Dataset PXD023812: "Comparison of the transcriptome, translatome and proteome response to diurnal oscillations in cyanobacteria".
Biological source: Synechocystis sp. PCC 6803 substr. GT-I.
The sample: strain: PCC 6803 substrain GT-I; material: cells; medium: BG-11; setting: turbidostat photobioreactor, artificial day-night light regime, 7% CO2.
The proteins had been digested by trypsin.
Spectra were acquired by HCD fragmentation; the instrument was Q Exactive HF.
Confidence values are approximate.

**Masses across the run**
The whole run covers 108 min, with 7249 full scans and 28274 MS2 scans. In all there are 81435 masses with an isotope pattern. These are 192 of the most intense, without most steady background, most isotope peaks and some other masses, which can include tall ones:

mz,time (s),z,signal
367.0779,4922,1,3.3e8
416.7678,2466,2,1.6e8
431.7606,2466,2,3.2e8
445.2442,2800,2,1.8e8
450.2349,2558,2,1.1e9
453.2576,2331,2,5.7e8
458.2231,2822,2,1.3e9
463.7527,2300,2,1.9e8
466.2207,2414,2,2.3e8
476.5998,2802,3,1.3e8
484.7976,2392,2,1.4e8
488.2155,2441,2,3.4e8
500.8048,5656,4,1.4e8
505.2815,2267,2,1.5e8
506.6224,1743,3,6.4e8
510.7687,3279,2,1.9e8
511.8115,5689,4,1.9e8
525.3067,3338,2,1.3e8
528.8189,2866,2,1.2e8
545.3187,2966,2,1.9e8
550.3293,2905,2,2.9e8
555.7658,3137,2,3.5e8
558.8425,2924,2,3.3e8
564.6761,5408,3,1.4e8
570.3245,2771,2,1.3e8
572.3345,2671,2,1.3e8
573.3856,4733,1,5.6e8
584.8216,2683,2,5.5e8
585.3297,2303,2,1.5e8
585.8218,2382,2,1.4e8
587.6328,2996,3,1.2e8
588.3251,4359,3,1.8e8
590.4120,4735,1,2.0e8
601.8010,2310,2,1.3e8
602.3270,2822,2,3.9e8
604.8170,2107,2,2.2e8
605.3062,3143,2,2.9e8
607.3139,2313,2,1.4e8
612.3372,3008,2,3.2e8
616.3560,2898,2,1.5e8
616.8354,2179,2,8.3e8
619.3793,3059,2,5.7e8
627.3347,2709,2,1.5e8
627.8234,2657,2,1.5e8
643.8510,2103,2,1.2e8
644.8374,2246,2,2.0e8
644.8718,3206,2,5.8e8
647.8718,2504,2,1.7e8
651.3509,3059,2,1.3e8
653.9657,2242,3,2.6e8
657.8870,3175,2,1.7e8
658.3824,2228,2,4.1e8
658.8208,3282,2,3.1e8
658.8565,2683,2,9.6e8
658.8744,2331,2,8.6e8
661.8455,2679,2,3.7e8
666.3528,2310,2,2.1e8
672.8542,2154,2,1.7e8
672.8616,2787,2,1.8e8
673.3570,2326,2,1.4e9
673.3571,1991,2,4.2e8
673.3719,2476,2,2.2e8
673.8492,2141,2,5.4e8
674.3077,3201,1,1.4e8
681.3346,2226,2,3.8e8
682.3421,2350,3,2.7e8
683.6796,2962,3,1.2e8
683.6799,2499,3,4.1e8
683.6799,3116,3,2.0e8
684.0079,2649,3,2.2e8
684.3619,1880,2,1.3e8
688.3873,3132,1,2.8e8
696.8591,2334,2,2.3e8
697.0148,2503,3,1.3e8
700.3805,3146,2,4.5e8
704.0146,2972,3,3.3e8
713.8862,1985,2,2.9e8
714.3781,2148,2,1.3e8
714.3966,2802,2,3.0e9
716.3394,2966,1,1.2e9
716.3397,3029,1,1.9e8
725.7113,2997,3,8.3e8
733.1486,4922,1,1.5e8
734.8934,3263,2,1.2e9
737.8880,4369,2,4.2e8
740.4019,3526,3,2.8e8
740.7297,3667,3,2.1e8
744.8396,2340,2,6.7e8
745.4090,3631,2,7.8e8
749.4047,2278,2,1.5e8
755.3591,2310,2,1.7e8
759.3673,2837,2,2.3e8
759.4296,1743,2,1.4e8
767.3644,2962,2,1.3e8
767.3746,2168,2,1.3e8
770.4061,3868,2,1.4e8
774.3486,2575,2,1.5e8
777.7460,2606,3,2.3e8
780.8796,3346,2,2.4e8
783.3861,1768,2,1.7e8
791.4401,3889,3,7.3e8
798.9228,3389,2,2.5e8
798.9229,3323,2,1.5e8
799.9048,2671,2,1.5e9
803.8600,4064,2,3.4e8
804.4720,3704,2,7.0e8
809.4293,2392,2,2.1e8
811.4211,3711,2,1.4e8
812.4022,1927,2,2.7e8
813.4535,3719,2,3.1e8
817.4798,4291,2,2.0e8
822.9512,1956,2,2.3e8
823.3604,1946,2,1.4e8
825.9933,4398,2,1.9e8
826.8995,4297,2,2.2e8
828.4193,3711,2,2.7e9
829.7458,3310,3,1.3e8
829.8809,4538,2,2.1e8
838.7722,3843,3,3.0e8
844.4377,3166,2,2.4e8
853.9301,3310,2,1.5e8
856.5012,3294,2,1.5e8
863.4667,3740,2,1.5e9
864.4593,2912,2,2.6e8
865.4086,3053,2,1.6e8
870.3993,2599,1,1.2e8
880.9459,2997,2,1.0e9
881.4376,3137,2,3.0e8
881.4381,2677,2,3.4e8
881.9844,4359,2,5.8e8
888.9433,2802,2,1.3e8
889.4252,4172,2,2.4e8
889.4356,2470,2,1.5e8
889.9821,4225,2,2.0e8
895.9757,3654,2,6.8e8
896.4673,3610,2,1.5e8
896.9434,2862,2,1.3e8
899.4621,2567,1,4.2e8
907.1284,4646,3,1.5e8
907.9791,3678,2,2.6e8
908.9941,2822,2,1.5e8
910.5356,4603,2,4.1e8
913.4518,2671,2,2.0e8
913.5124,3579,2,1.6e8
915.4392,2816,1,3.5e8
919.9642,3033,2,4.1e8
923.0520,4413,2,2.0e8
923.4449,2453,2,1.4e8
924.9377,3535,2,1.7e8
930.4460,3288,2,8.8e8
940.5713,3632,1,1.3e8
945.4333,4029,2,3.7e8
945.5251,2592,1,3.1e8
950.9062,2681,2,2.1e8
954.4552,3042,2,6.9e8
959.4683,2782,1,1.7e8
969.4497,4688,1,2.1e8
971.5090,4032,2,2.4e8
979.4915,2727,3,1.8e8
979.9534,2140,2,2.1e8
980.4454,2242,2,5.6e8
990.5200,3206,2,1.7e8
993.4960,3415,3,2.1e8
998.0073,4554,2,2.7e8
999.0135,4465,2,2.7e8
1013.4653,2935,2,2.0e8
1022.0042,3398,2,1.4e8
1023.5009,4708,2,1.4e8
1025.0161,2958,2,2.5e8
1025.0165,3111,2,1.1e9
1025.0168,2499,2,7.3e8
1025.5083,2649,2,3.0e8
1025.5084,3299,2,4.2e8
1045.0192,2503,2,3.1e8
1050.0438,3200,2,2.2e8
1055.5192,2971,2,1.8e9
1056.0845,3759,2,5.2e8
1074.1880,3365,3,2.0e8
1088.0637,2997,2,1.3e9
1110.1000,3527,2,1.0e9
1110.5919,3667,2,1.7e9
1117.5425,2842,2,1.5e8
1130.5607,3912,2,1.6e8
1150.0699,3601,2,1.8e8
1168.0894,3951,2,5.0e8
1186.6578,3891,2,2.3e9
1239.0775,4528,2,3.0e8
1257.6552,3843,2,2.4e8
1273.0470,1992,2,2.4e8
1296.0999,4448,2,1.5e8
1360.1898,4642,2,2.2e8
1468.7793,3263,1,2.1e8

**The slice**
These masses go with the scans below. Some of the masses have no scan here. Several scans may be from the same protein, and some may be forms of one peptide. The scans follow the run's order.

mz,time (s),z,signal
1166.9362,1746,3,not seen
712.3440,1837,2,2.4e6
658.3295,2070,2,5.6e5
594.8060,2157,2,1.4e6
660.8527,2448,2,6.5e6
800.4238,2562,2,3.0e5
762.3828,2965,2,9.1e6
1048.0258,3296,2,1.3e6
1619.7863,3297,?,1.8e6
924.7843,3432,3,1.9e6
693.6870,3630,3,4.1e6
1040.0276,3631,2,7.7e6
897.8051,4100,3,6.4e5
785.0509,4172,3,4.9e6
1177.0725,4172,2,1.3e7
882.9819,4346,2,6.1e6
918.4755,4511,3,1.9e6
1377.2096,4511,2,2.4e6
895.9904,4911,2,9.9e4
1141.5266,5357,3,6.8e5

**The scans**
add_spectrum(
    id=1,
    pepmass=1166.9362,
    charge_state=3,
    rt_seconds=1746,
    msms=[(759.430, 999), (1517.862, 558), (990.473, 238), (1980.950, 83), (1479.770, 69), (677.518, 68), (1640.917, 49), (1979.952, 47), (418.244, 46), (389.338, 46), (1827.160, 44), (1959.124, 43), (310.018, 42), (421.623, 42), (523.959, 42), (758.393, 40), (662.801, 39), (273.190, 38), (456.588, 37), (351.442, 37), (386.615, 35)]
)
Candidate sequences: no peptide assigned

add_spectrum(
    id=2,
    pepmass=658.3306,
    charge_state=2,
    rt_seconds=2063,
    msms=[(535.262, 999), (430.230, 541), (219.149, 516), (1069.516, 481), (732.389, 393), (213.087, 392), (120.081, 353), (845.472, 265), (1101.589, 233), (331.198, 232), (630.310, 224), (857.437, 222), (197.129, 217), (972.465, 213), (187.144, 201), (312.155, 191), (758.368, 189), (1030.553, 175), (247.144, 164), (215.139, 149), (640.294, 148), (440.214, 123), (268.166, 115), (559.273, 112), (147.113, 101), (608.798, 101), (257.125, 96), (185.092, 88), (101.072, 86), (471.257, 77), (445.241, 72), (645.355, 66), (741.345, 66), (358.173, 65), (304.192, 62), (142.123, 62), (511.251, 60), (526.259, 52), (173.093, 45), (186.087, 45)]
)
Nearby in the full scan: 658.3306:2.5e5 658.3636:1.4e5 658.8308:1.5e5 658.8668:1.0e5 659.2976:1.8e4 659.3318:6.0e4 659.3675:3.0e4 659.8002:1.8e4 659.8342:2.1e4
Candidate sequences:
1) VFPDVQAEPGEK: 0.99
Source protein: Sll0783 protein (sll0783, Q55950)
What each peak is:
* 101.072 = immonium Q
* 120.081 = immonium F
* 147.113 = y1
* 185.092 = internal PD-CO
* 213.087 = internal PD
* 219.149 = a2
* 247.144 = b2
* 312.155 = internal PDV
* 430.230 = y4
* 440.214 = internal PDVQ
* 511.251 = internal PDVQA
* 526.259 = y10-H2O++
* 535.262 = y10++
* 559.273 = y5
* 608.798 = y11++
* 630.310 = y6
* 640.294 = internal PDVQAE
* 741.345 = y7-NH3
* 758.368 = y7
* 857.437 = y8
* 972.465 = y9
* 1069.516 = y10

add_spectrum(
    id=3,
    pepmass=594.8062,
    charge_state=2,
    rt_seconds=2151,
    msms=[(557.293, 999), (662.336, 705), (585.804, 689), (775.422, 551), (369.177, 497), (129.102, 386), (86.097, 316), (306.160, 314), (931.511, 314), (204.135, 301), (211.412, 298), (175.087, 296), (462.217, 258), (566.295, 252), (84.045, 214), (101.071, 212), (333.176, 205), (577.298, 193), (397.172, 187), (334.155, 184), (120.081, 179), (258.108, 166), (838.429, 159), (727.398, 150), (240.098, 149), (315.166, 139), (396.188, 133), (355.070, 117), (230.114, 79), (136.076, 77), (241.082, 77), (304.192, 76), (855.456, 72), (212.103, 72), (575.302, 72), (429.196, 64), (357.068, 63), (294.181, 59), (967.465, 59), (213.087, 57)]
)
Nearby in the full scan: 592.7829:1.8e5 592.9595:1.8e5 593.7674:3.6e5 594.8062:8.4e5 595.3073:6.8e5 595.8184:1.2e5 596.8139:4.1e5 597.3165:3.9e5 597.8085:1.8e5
Candidate sequences:
1) FWQAVPPSEK: 0.90
Source protein: Ferredoxin-dependent glutamate synthase 2 (gltS, P55038)
What each peak is:
* 84.045 = immonium E-H2O
* 101.071 = immonium Q
* 120.081 = immonium F
* 129.102 = y1-H2O
* 294.181 = internal VPP
* 306.160 = a2
* 334.155 = b2
* 462.217 = b3
* 557.293 = y5
* 585.804 = prec-H2O++
* 727.398 = y7
* 838.429 = y8-NH3
* 855.456 = y8

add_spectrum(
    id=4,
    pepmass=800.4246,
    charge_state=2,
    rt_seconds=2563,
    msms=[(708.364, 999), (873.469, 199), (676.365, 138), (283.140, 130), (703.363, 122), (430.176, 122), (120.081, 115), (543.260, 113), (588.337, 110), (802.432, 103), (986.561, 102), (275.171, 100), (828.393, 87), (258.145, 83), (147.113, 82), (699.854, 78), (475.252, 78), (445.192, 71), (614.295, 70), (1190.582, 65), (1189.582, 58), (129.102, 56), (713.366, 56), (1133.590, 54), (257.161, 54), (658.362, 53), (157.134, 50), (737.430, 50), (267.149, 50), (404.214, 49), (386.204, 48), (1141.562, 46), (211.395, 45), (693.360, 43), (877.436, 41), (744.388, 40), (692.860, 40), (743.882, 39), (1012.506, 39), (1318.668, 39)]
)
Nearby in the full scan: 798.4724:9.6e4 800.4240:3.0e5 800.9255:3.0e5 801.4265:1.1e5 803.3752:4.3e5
Candidate sequences:
1) LAPGQM(+15.99)IAVDLAEQK: 0.99
Source protein: Ferredoxin-dependent glutamate synthase 2 (gltS, P55038)
What each peak is:
* 129.102 = y1-H2O
* 147.113 = y1
* 157.134 = a2
* 257.161 = y2-H2O
* 258.145 = y2-NH3
* 275.171 = y2
* 283.140 = internal PGQ
* 386.204 = y3-H2O
* 404.214 = y3
* 430.176 = internal PGQM(+15.99)
* 475.252 = y4
* 543.260 = internal PGQM(+15.99)I
* 588.337 = y5
* 614.295 = b6
* 676.365 = y13-CH4SO++
* 699.854 = y13-NH3++
* 703.363 = y6
* 708.364 = y13++
* 743.882 = y14++
* 744.388 = y14++ isotope
* 802.432 = y7
* 873.469 = y8
* 986.561 = y9
* 1012.506 = b10
* 1133.590 = y10
* 1318.668 = y12

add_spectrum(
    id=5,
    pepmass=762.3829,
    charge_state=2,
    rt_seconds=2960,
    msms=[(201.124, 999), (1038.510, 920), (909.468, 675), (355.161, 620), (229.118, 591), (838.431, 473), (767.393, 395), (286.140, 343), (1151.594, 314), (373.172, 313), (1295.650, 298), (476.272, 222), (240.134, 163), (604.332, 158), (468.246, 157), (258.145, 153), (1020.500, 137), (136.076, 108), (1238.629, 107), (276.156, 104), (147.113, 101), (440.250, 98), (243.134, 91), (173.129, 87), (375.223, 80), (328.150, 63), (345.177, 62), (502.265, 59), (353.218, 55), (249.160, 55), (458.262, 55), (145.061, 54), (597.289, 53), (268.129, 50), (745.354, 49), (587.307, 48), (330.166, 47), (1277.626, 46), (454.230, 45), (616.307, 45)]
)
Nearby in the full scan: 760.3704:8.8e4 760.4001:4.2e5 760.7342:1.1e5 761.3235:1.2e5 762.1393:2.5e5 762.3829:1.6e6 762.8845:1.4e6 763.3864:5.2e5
Candidate sequences:
1) DLGSIEAAYQTVEK: 0.99
Source protein: Phosphoribosylaminoimidazole-succinocarboxamide synthase (purC, P73471)
What each peak is:
* 136.076 = immonium Y
* 145.061 = internal GS
* 147.113 = y1
* 201.124 = a2
* 229.118 = b2
* 243.134 = internal IE
* 258.145 = a3
* 268.129 = b3-H2O
* 276.156 = y2
* 286.140 = b3
* 330.166 = internal SIE
* 345.177 = a4
* 355.161 = b4-H2O
* 373.172 = b4
* 375.223 = y3
* 458.262 = y4-H2O
* 468.246 = b5-H2O
* 476.272 = y4
* 587.307 = y5-NH3
* 597.289 = b6-H2O
* 604.332 = y5
* 767.393 = y6
* 838.431 = y7
* 909.468 = y8
* 1020.500 = y9-H2O
* 1038.510 = y9
* 1151.594 = y10
* 1238.629 = y11
* 1295.650 = y12

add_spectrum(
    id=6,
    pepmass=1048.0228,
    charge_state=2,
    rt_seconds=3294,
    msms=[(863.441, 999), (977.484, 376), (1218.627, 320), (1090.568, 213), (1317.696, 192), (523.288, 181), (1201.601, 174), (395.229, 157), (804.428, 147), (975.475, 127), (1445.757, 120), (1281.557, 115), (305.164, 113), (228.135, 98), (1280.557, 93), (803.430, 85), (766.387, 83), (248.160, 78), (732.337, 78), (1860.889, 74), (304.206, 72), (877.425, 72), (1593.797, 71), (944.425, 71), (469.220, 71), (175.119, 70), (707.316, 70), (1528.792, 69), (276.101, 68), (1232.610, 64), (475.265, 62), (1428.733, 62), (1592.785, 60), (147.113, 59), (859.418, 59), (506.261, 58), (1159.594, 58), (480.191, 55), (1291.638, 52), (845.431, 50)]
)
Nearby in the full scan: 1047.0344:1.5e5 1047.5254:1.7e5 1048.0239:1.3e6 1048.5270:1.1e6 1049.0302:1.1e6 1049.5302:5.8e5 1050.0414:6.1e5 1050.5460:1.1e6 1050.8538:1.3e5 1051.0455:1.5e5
Candidate sequences:
1) GIGAGFM(+15.99)QVQLNPGWQFTK: 0.99
Source protein: Sll0319 protein (sll0319, P74789)
What each peak is:
* 147.113 = y1
* 228.135 = b3
* 248.160 = y2
* 276.101 = internal M(+15.99)Q
* 395.229 = y3
* 469.220 = internal PGWQ
* 480.191 = internal GFM(+15.99)Q
* 506.261 = y4-NH3
* 523.288 = y4
* 766.387 = y6
* 845.431 = y7-H2O
* 859.418 = b9-H2O
* 863.441 = y7
* 877.425 = b9
* 977.484 = y8
* 1090.568 = y9
* 1201.601 = y10-NH3
* 1218.627 = y10
* 1232.610 = b12
* 1317.696 = y11
* 1428.733 = y12-NH3
* 1445.757 = y12
* 1528.792 = y13-CH4SO
* 1592.785 = y13
* 1593.797 = y13 isotope

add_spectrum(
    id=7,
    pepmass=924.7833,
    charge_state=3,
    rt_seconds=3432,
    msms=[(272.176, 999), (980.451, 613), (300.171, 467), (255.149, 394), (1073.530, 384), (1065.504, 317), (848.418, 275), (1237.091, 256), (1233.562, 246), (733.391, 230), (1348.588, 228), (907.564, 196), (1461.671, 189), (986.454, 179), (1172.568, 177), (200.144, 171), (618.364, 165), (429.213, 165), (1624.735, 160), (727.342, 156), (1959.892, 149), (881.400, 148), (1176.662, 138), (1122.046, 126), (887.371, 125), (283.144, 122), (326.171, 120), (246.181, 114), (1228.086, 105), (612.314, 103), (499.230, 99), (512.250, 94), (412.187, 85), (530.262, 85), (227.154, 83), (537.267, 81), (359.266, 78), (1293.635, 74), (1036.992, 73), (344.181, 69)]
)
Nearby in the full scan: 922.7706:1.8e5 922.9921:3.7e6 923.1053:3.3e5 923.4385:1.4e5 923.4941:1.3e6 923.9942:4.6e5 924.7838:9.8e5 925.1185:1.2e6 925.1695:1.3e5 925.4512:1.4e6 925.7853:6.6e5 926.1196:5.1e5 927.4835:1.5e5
Candidate sequences:
1) WLETLGIPTHYIDC(+57.02)PQN(+0.98)DQMLVK: 0.98
Source protein: Phosphoribosylaminoimidazole-succinocarboxamide synthase (purC, P73471)
What each peak is:
* 246.181 = y2
* 272.176 = a2
* 300.171 = b2
* 326.171 = internal LET-H2O
* 344.181 = internal LET
* 359.266 = y3
* 429.213 = b3
* 499.230 = internal PTHY
* 512.250 = b4-H2O
* 530.262 = b4
* 537.267 = y9++
* 612.314 = internal PTHYI
* 618.364 = y5
* 727.342 = internal PTHYID
* 733.391 = y6
* 848.418 = y7
* 881.400 = y14++
* 980.451 = y16++
* 1036.992 = y17++
* 1065.504 = y18++
* 1073.530 = y9
* 1122.046 = y19++
* 1172.568 = y20++
* 1228.086 = y21-H2O++
* 1233.562 = y10
* 1237.091 = y21++
* 1293.635 = y22++
* 1348.588 = y11
* 1461.671 = y12
* 1624.735 = y13
* 1959.892 = y16

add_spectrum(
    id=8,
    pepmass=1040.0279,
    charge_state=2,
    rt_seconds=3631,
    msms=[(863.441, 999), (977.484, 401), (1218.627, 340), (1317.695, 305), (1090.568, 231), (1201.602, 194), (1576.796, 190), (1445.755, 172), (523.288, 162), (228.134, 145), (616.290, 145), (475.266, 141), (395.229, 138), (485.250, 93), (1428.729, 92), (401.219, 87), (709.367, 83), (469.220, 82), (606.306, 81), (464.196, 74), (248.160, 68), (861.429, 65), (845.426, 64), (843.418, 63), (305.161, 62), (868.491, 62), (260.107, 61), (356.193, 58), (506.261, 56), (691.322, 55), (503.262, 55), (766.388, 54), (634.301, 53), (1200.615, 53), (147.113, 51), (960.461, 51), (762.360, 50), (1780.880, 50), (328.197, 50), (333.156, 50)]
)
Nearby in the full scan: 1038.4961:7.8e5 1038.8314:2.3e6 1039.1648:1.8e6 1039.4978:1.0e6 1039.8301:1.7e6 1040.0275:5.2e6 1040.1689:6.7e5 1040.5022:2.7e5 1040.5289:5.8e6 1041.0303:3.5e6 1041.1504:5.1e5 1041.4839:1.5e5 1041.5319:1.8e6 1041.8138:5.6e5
Compared with scan 6, this peptide measures about 15.99 Da lighter. Shared peaks include scan 6's y4, y6, y7, y8, y9, y10, y11 and y12. Shifted by that mass: that scan's b9 to 861.429, y13 to 1576.796.
Candidate sequences:
1) GIGAGFMQVQLNPGWQFTK: 0.99
Source protein: Sll0319 protein (sll0319, P74789)
What each peak is:
* 147.113 = y1
* 228.134 = b3
* 248.160 = y2
* 260.107 = internal MQ
* 328.197 = a5
* 333.156 = internal GAGF
* 356.193 = b5
* 395.229 = y3
* 464.196 = internal GFMQ
* 469.220 = internal PGWQ
* 475.266 = a6
* 485.250 = b6-H2O
* 503.262 = b6
* 506.261 = y4-NH3
* 523.288 = y4
* 606.306 = a7
* 616.290 = b7-H2O
* 634.301 = b7
* 709.367 = y5
* 762.360 = b8
* 766.388 = y6
* 843.418 = b9-H2O
* 845.426 = y7-H2O
* 861.429 = b9
* 863.441 = y7
* 960.461 = y8-NH3
* 977.484 = y8
* 1090.568 = y9
* 1200.615 = y10-H2O
* 1201.602 = y10-NH3
* 1218.627 = y10
* 1317.695 = y11
* 1428.729 = y12-NH3
* 1445.755 = y12
* 1576.796 = y13
* 1780.880 = y15

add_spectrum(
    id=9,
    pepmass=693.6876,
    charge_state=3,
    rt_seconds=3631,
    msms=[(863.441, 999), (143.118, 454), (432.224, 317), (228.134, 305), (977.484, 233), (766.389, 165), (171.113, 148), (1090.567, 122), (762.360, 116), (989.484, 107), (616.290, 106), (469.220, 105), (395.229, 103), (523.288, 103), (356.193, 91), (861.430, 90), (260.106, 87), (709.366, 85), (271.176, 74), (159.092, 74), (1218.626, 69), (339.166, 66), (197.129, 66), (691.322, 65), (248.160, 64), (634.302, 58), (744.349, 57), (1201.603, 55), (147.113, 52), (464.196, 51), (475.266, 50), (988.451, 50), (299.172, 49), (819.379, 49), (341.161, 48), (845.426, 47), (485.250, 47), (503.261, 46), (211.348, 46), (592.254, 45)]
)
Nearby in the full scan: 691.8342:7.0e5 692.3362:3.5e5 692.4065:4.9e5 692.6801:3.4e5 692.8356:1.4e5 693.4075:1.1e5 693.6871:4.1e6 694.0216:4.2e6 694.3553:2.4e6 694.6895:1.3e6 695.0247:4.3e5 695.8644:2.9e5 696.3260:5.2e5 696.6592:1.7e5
Same neutral mass as scan 8, in a different charge state and at about the same time. Recurring here: scan 8's y3, y4, y5, y6, y7, y8, y9 and y10.
Candidate sequences:
1) GIGAGFMQVQLNPGWQFTK: 0.99
Source protein: Sll0319 protein (sll0319, P74789)
What each peak is:
* 143.118 = a2
* 147.113 = y1
* 159.092 = immonium W
* 171.113 = b2
* 228.134 = b3
* 248.160 = y2
* 260.106 = internal MQ
* 271.176 = a4
* 299.172 = b4
* 341.161 = internal PGW
* 356.193 = b5
* 395.229 = y3
* 432.224 = y7++
* 464.196 = internal GFMQ
* 469.220 = internal PGWQ
* 475.266 = a6
* 485.250 = b6-H2O
* 503.261 = b6
* 523.288 = y4
* 616.290 = b7-H2O
* 634.302 = b7
* 709.366 = y5
* 744.349 = b8-H2O
* 762.360 = b8
* 766.389 = y6
* 845.426 = y7-H2O
* 861.430 = b9
* 863.441 = y7
* 977.484 = y8
* 989.484 = b10
* 1090.567 = y9
* 1201.603 = y10-NH3
* 1218.626 = y10

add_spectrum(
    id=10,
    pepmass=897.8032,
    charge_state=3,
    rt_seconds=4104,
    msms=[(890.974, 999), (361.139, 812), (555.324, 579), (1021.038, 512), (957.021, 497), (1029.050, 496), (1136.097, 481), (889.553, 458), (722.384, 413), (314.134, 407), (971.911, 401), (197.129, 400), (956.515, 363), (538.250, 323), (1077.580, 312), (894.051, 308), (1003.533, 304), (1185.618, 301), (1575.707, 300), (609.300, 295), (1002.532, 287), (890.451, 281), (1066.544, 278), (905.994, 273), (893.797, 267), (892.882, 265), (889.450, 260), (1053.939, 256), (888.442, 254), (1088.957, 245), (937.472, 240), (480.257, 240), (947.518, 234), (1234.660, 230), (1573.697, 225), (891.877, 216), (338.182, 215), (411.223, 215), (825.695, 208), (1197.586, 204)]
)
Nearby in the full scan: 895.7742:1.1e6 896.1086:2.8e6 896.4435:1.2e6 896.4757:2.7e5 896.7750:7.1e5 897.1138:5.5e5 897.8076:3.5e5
Candidate sequences:
1) (-17.03)-QLPTDLETGLRPLEIDFSQPSPVR: 0.90
Source protein: OppC in a binding protein-dependent transport system (sll0833, Q55416)
What each peak is:
* 197.129 = a2
* 314.134 = internal PTD
* 538.250 = b5
* 555.324 = y5
* 905.994 = y16++
* 947.518 = y17-H2O++
* 956.515 = y17++
* 957.021 = y17++ isotope
* 1021.038 = y18++
* 1077.580 = y19++
* 1185.618 = y21++

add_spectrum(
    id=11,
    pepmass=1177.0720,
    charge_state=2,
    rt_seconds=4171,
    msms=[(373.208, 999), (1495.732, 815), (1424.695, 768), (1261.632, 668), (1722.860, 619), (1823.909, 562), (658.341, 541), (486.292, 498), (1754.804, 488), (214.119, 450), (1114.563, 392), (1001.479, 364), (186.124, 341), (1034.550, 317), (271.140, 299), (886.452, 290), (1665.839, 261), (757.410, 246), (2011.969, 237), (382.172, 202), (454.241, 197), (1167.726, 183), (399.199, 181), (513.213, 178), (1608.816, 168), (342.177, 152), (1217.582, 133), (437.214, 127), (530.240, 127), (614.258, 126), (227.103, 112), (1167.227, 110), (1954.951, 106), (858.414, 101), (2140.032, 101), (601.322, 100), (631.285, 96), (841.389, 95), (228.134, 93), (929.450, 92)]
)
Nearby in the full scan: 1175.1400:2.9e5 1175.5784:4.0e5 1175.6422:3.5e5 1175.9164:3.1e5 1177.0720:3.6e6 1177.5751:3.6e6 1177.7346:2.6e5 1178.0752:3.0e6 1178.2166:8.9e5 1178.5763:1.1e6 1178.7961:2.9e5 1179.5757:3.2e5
Candidate sequences:
1) NVGAGMTGGLAYFLDEVGDLPEK: 0.99
Source protein: Ferredoxin-dependent glutamate synthase 2 (gltS, P55038)
What each peak is:
* 186.124 = a2
* 214.119 = b2
* 227.103 = internal PE
* 228.134 = internal VGA
* 271.140 = b3
* 342.177 = b4
* 373.208 = y3
* 382.172 = b5-NH3
* 399.199 = b5
* 486.292 = y4
* 513.213 = b6-NH3
* 530.240 = b6
* 601.322 = y5
* 614.258 = b7-NH3
* 631.285 = b7
* 658.341 = y6
* 757.410 = y7
* 841.389 = b10-NH3
* 858.414 = b10
* 886.452 = y8
* 929.450 = b11
* 1001.479 = y9
* 1114.563 = y10
* 1261.632 = y11
* 1424.695 = y12
* 1495.732 = y13
* 1608.816 = y14
* 1665.839 = y15
* 1722.860 = y16
* 1823.909 = y17
* 1954.951 = y18
* 2011.969 = y19
* 2140.032 = y21

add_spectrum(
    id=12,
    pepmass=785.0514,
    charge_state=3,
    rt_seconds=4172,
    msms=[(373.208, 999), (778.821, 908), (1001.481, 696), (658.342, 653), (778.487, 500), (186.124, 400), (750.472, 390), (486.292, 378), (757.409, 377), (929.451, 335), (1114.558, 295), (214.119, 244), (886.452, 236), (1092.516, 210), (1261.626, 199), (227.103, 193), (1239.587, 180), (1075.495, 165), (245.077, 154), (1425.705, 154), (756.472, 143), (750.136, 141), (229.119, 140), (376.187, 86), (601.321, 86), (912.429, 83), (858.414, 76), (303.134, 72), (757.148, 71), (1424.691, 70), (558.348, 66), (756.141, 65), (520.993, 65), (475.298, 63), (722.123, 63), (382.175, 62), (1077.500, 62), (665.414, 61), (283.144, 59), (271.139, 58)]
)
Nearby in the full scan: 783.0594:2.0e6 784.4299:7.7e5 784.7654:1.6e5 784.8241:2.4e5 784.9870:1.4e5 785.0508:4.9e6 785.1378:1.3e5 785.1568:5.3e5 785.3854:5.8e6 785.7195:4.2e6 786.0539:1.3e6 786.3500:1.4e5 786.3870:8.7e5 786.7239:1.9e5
The same neutral mass as scan 11, at another charge and at about the same time. The peaks in common include that scan's y5, y6, y7, y8, y9, y10, y11 and y12.
Candidate sequences:
1) NVGAGMTGGLAYFLDEVGDLPEK: 0.99
Source protein: Ferredoxin-dependent glutamate synthase 2 (gltS, P55038)
What each peak is:
* 186.124 = a2
* 214.119 = b2
* 227.103 = internal PE
* 229.119 = internal LD
* 245.077 = internal DE
* 271.139 = b3
* 373.208 = y3
* 376.187 = internal FLD
* 382.175 = b5-NH3
* 486.292 = y4
* 601.321 = y5
* 658.342 = y6
* 757.409 = y7
* 858.414 = b10
* 886.452 = y8
* 912.429 = b11-NH3
* 929.451 = b11
* 1001.481 = y9
* 1075.495 = b12-NH3
* 1092.516 = b12
* 1114.558 = y10
* 1239.587 = b13
* 1261.626 = y11
* 1424.691 = y12

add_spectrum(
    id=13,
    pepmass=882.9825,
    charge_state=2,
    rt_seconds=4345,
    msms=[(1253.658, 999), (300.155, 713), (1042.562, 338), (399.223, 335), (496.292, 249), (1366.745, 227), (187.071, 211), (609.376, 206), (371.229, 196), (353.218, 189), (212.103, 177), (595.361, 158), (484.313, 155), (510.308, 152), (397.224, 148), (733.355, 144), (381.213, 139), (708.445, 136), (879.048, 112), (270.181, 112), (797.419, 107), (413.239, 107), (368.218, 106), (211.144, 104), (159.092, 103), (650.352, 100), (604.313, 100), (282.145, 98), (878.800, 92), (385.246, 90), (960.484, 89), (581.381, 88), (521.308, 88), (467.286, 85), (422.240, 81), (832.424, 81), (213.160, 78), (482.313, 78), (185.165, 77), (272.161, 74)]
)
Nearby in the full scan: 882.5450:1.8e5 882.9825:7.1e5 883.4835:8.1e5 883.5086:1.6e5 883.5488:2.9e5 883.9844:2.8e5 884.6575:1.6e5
Candidate sequences:
1) EGLVLPNPLVEFYFK: 0.99
Source protein: Phosphoribosylaminoimidazole-succinocarboxamide synthase (purC, P73471)
What each peak is:
* 185.165 = internal LV-CO
* 187.071 = b2
* 211.144 = internal LP
* 212.103 = internal PN
* 213.160 = internal LV
* 270.181 = internal GLV
* 272.161 = a3
* 282.145 = b3-H2O
* 300.155 = b3
* 371.229 = a4
* 381.213 = b4-H2O
* 399.223 = b4
* 422.240 = internal LPNP
* 521.308 = internal PNPLV
* 604.313 = y4
* 650.352 = internal PNPLVE
* 733.355 = y5
* 832.424 = y6
* 1042.562 = y8
* 1253.658 = y10
* 1366.745 = y11

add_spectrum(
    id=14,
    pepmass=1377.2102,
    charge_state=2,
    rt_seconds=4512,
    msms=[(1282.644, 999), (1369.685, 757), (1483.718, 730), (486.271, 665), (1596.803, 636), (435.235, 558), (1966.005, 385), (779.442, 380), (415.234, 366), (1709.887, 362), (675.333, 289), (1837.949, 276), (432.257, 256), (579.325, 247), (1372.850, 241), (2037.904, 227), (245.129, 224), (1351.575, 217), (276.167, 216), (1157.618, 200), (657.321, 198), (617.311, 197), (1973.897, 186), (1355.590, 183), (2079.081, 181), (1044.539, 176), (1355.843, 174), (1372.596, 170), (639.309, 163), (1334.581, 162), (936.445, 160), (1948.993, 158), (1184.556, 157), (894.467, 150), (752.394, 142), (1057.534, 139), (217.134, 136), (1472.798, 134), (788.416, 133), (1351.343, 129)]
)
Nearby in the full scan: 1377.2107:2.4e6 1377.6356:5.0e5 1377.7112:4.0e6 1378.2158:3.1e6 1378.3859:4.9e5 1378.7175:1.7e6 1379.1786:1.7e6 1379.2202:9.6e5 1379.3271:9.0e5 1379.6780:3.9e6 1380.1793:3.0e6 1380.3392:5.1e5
Candidate sequences:
1) SSTISQAIQQLLNSPQYDSLFGVTR: 0.99
Source protein: Slr2122 protein (slr2122, P73989)
What each peak is:
* 276.167 = y2
* 415.234 = y4-NH3
* 432.257 = y4
* 579.325 = y5
* 657.321 = b7-H2O
* 675.333 = b7
* 779.442 = y7
* 788.416 = b8
* 894.467 = y8
* 1044.539 = b10
* 1057.534 = y9
* 1157.618 = b11
* 1282.644 = y11
* 1369.685 = y12
* 1483.718 = y13
* 1596.803 = y14
* 1709.887 = y15
* 1837.949 = y16
* 1948.993 = y17-NH3
* 1966.005 = y17
* 2079.081 = y18

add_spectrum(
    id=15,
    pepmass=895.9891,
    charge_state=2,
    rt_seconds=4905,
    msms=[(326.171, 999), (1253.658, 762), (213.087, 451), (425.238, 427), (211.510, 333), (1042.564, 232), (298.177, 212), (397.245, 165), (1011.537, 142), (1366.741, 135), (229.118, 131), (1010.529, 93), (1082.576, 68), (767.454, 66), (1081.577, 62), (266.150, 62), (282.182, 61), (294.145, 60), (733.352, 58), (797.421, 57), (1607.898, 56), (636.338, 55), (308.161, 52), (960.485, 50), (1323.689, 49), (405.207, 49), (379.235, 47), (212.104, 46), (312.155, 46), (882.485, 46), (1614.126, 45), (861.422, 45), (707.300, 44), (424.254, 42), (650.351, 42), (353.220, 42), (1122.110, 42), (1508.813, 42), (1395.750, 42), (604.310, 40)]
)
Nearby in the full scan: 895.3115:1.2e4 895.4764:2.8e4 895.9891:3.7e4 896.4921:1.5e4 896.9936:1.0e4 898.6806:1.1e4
Compared with scan 13, the neutral mass is about 26.01 Da heavier. The peaks in common include that scan's y4, y5, y8, y10 and y11. Moved by the same mass: scan 13's b2 to 213.087, b3 to 326.171, b4 to 425.238.
Candidate sequences:
1) (+26.02)-EGLVLPNPLVEFYFK: 0.90
Source protein: Phosphoribosylaminoimidazole-succinocarboxamide synthase (purC, P73471)
What each peak is:
* 212.104 = internal PN
* 213.087 = b2
* 229.118 = internal VE
* 298.177 = a3
* 308.161 = b3-H2O
* 326.171 = b3
* 397.245 = a4
* 424.254 = internal VLPN
* 425.238 = b4
* 604.310 = y4
* 650.351 = internal PNPLVE
* 733.352 = y5
* 1042.564 = y8
* 1253.658 = y10
* 1366.741 = y11

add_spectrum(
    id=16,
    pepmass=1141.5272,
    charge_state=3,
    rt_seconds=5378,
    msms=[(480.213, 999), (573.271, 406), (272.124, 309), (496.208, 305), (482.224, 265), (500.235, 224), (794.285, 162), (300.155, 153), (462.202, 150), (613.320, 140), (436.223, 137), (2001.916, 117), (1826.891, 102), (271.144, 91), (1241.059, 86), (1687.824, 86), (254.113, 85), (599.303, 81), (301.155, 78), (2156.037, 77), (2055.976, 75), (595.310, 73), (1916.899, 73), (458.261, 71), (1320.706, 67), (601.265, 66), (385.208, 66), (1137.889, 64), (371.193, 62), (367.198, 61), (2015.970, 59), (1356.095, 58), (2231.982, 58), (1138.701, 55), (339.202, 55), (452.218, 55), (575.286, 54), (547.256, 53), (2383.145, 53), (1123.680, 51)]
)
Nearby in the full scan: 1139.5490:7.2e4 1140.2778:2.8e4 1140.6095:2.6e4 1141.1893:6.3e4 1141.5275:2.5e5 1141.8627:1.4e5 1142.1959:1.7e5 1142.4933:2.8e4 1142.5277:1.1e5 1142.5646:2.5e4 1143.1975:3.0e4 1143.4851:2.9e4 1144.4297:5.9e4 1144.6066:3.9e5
Candidate sequences: unidentified

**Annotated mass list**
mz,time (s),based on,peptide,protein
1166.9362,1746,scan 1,unassigned,-
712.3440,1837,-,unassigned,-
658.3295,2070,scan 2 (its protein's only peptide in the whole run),VFPDVQAEPGEK,Sll0783 protein (Q55950) (rests on one peptide)
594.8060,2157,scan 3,FWQAVPPSEK,gltS
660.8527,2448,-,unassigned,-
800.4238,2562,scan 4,LAPGQM(+15.99)IAVDLAEQK,gltS
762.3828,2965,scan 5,DLGSIEAAYQTVEK,purC
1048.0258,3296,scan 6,GIGAGFM(+15.99)QVQLNPGWQFTK,Sll0319 protein (P74789)
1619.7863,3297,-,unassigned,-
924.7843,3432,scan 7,WLETLGIPTHYIDC(+57.02)PQN(+0.98)DQMLVK,purC
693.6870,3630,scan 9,GIGAGFMQVQLNPGWQFTK,Sll0319 protein (P74789)
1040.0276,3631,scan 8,GIGAGFMQVQLNPGWQFTK,Sll0319 protein (P74789)
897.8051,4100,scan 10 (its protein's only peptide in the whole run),(-17.03)-QLPTDLETGLRPLEIDFSQPSPVR,OppC in a binding protein-dependent transport system (Q55416) (rests on one peptide)
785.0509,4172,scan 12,NVGAGMTGGLAYFLDEVGDLPEK,gltS
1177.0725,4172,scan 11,NVGAGMTGGLAYFLDEVGDLPEK,gltS
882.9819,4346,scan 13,EGLVLPNPLVEFYFK,purC
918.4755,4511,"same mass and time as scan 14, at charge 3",SSTISQAIQQLLNSPQYDSLFGVTR,Slr2122 protein (P73989)
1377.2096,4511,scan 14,SSTISQAIQQLLNSPQYDSLFGVTR,Slr2122 protein (P73989)
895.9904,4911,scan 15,(+26.02)-EGLVLPNPLVEFYFK,purC
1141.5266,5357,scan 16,unassigned,-

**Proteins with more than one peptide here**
- Scans 3, 4, 11 and 12: 3 peptides of Ferredoxin-dependent glutamate synthase 2 (gltS, P55038). These scans cover residues 420-434, 1455-1477 and 1527-1536 of its 1556 residues.
- Scans 5, 7, 13 and 15: 3 peptides of Phosphoribosylaminoimidazole-succinocarboxamide synthase (purC, P73471). These scans cover residues 73-95, 122-136 and 235-248 of its 264 residues.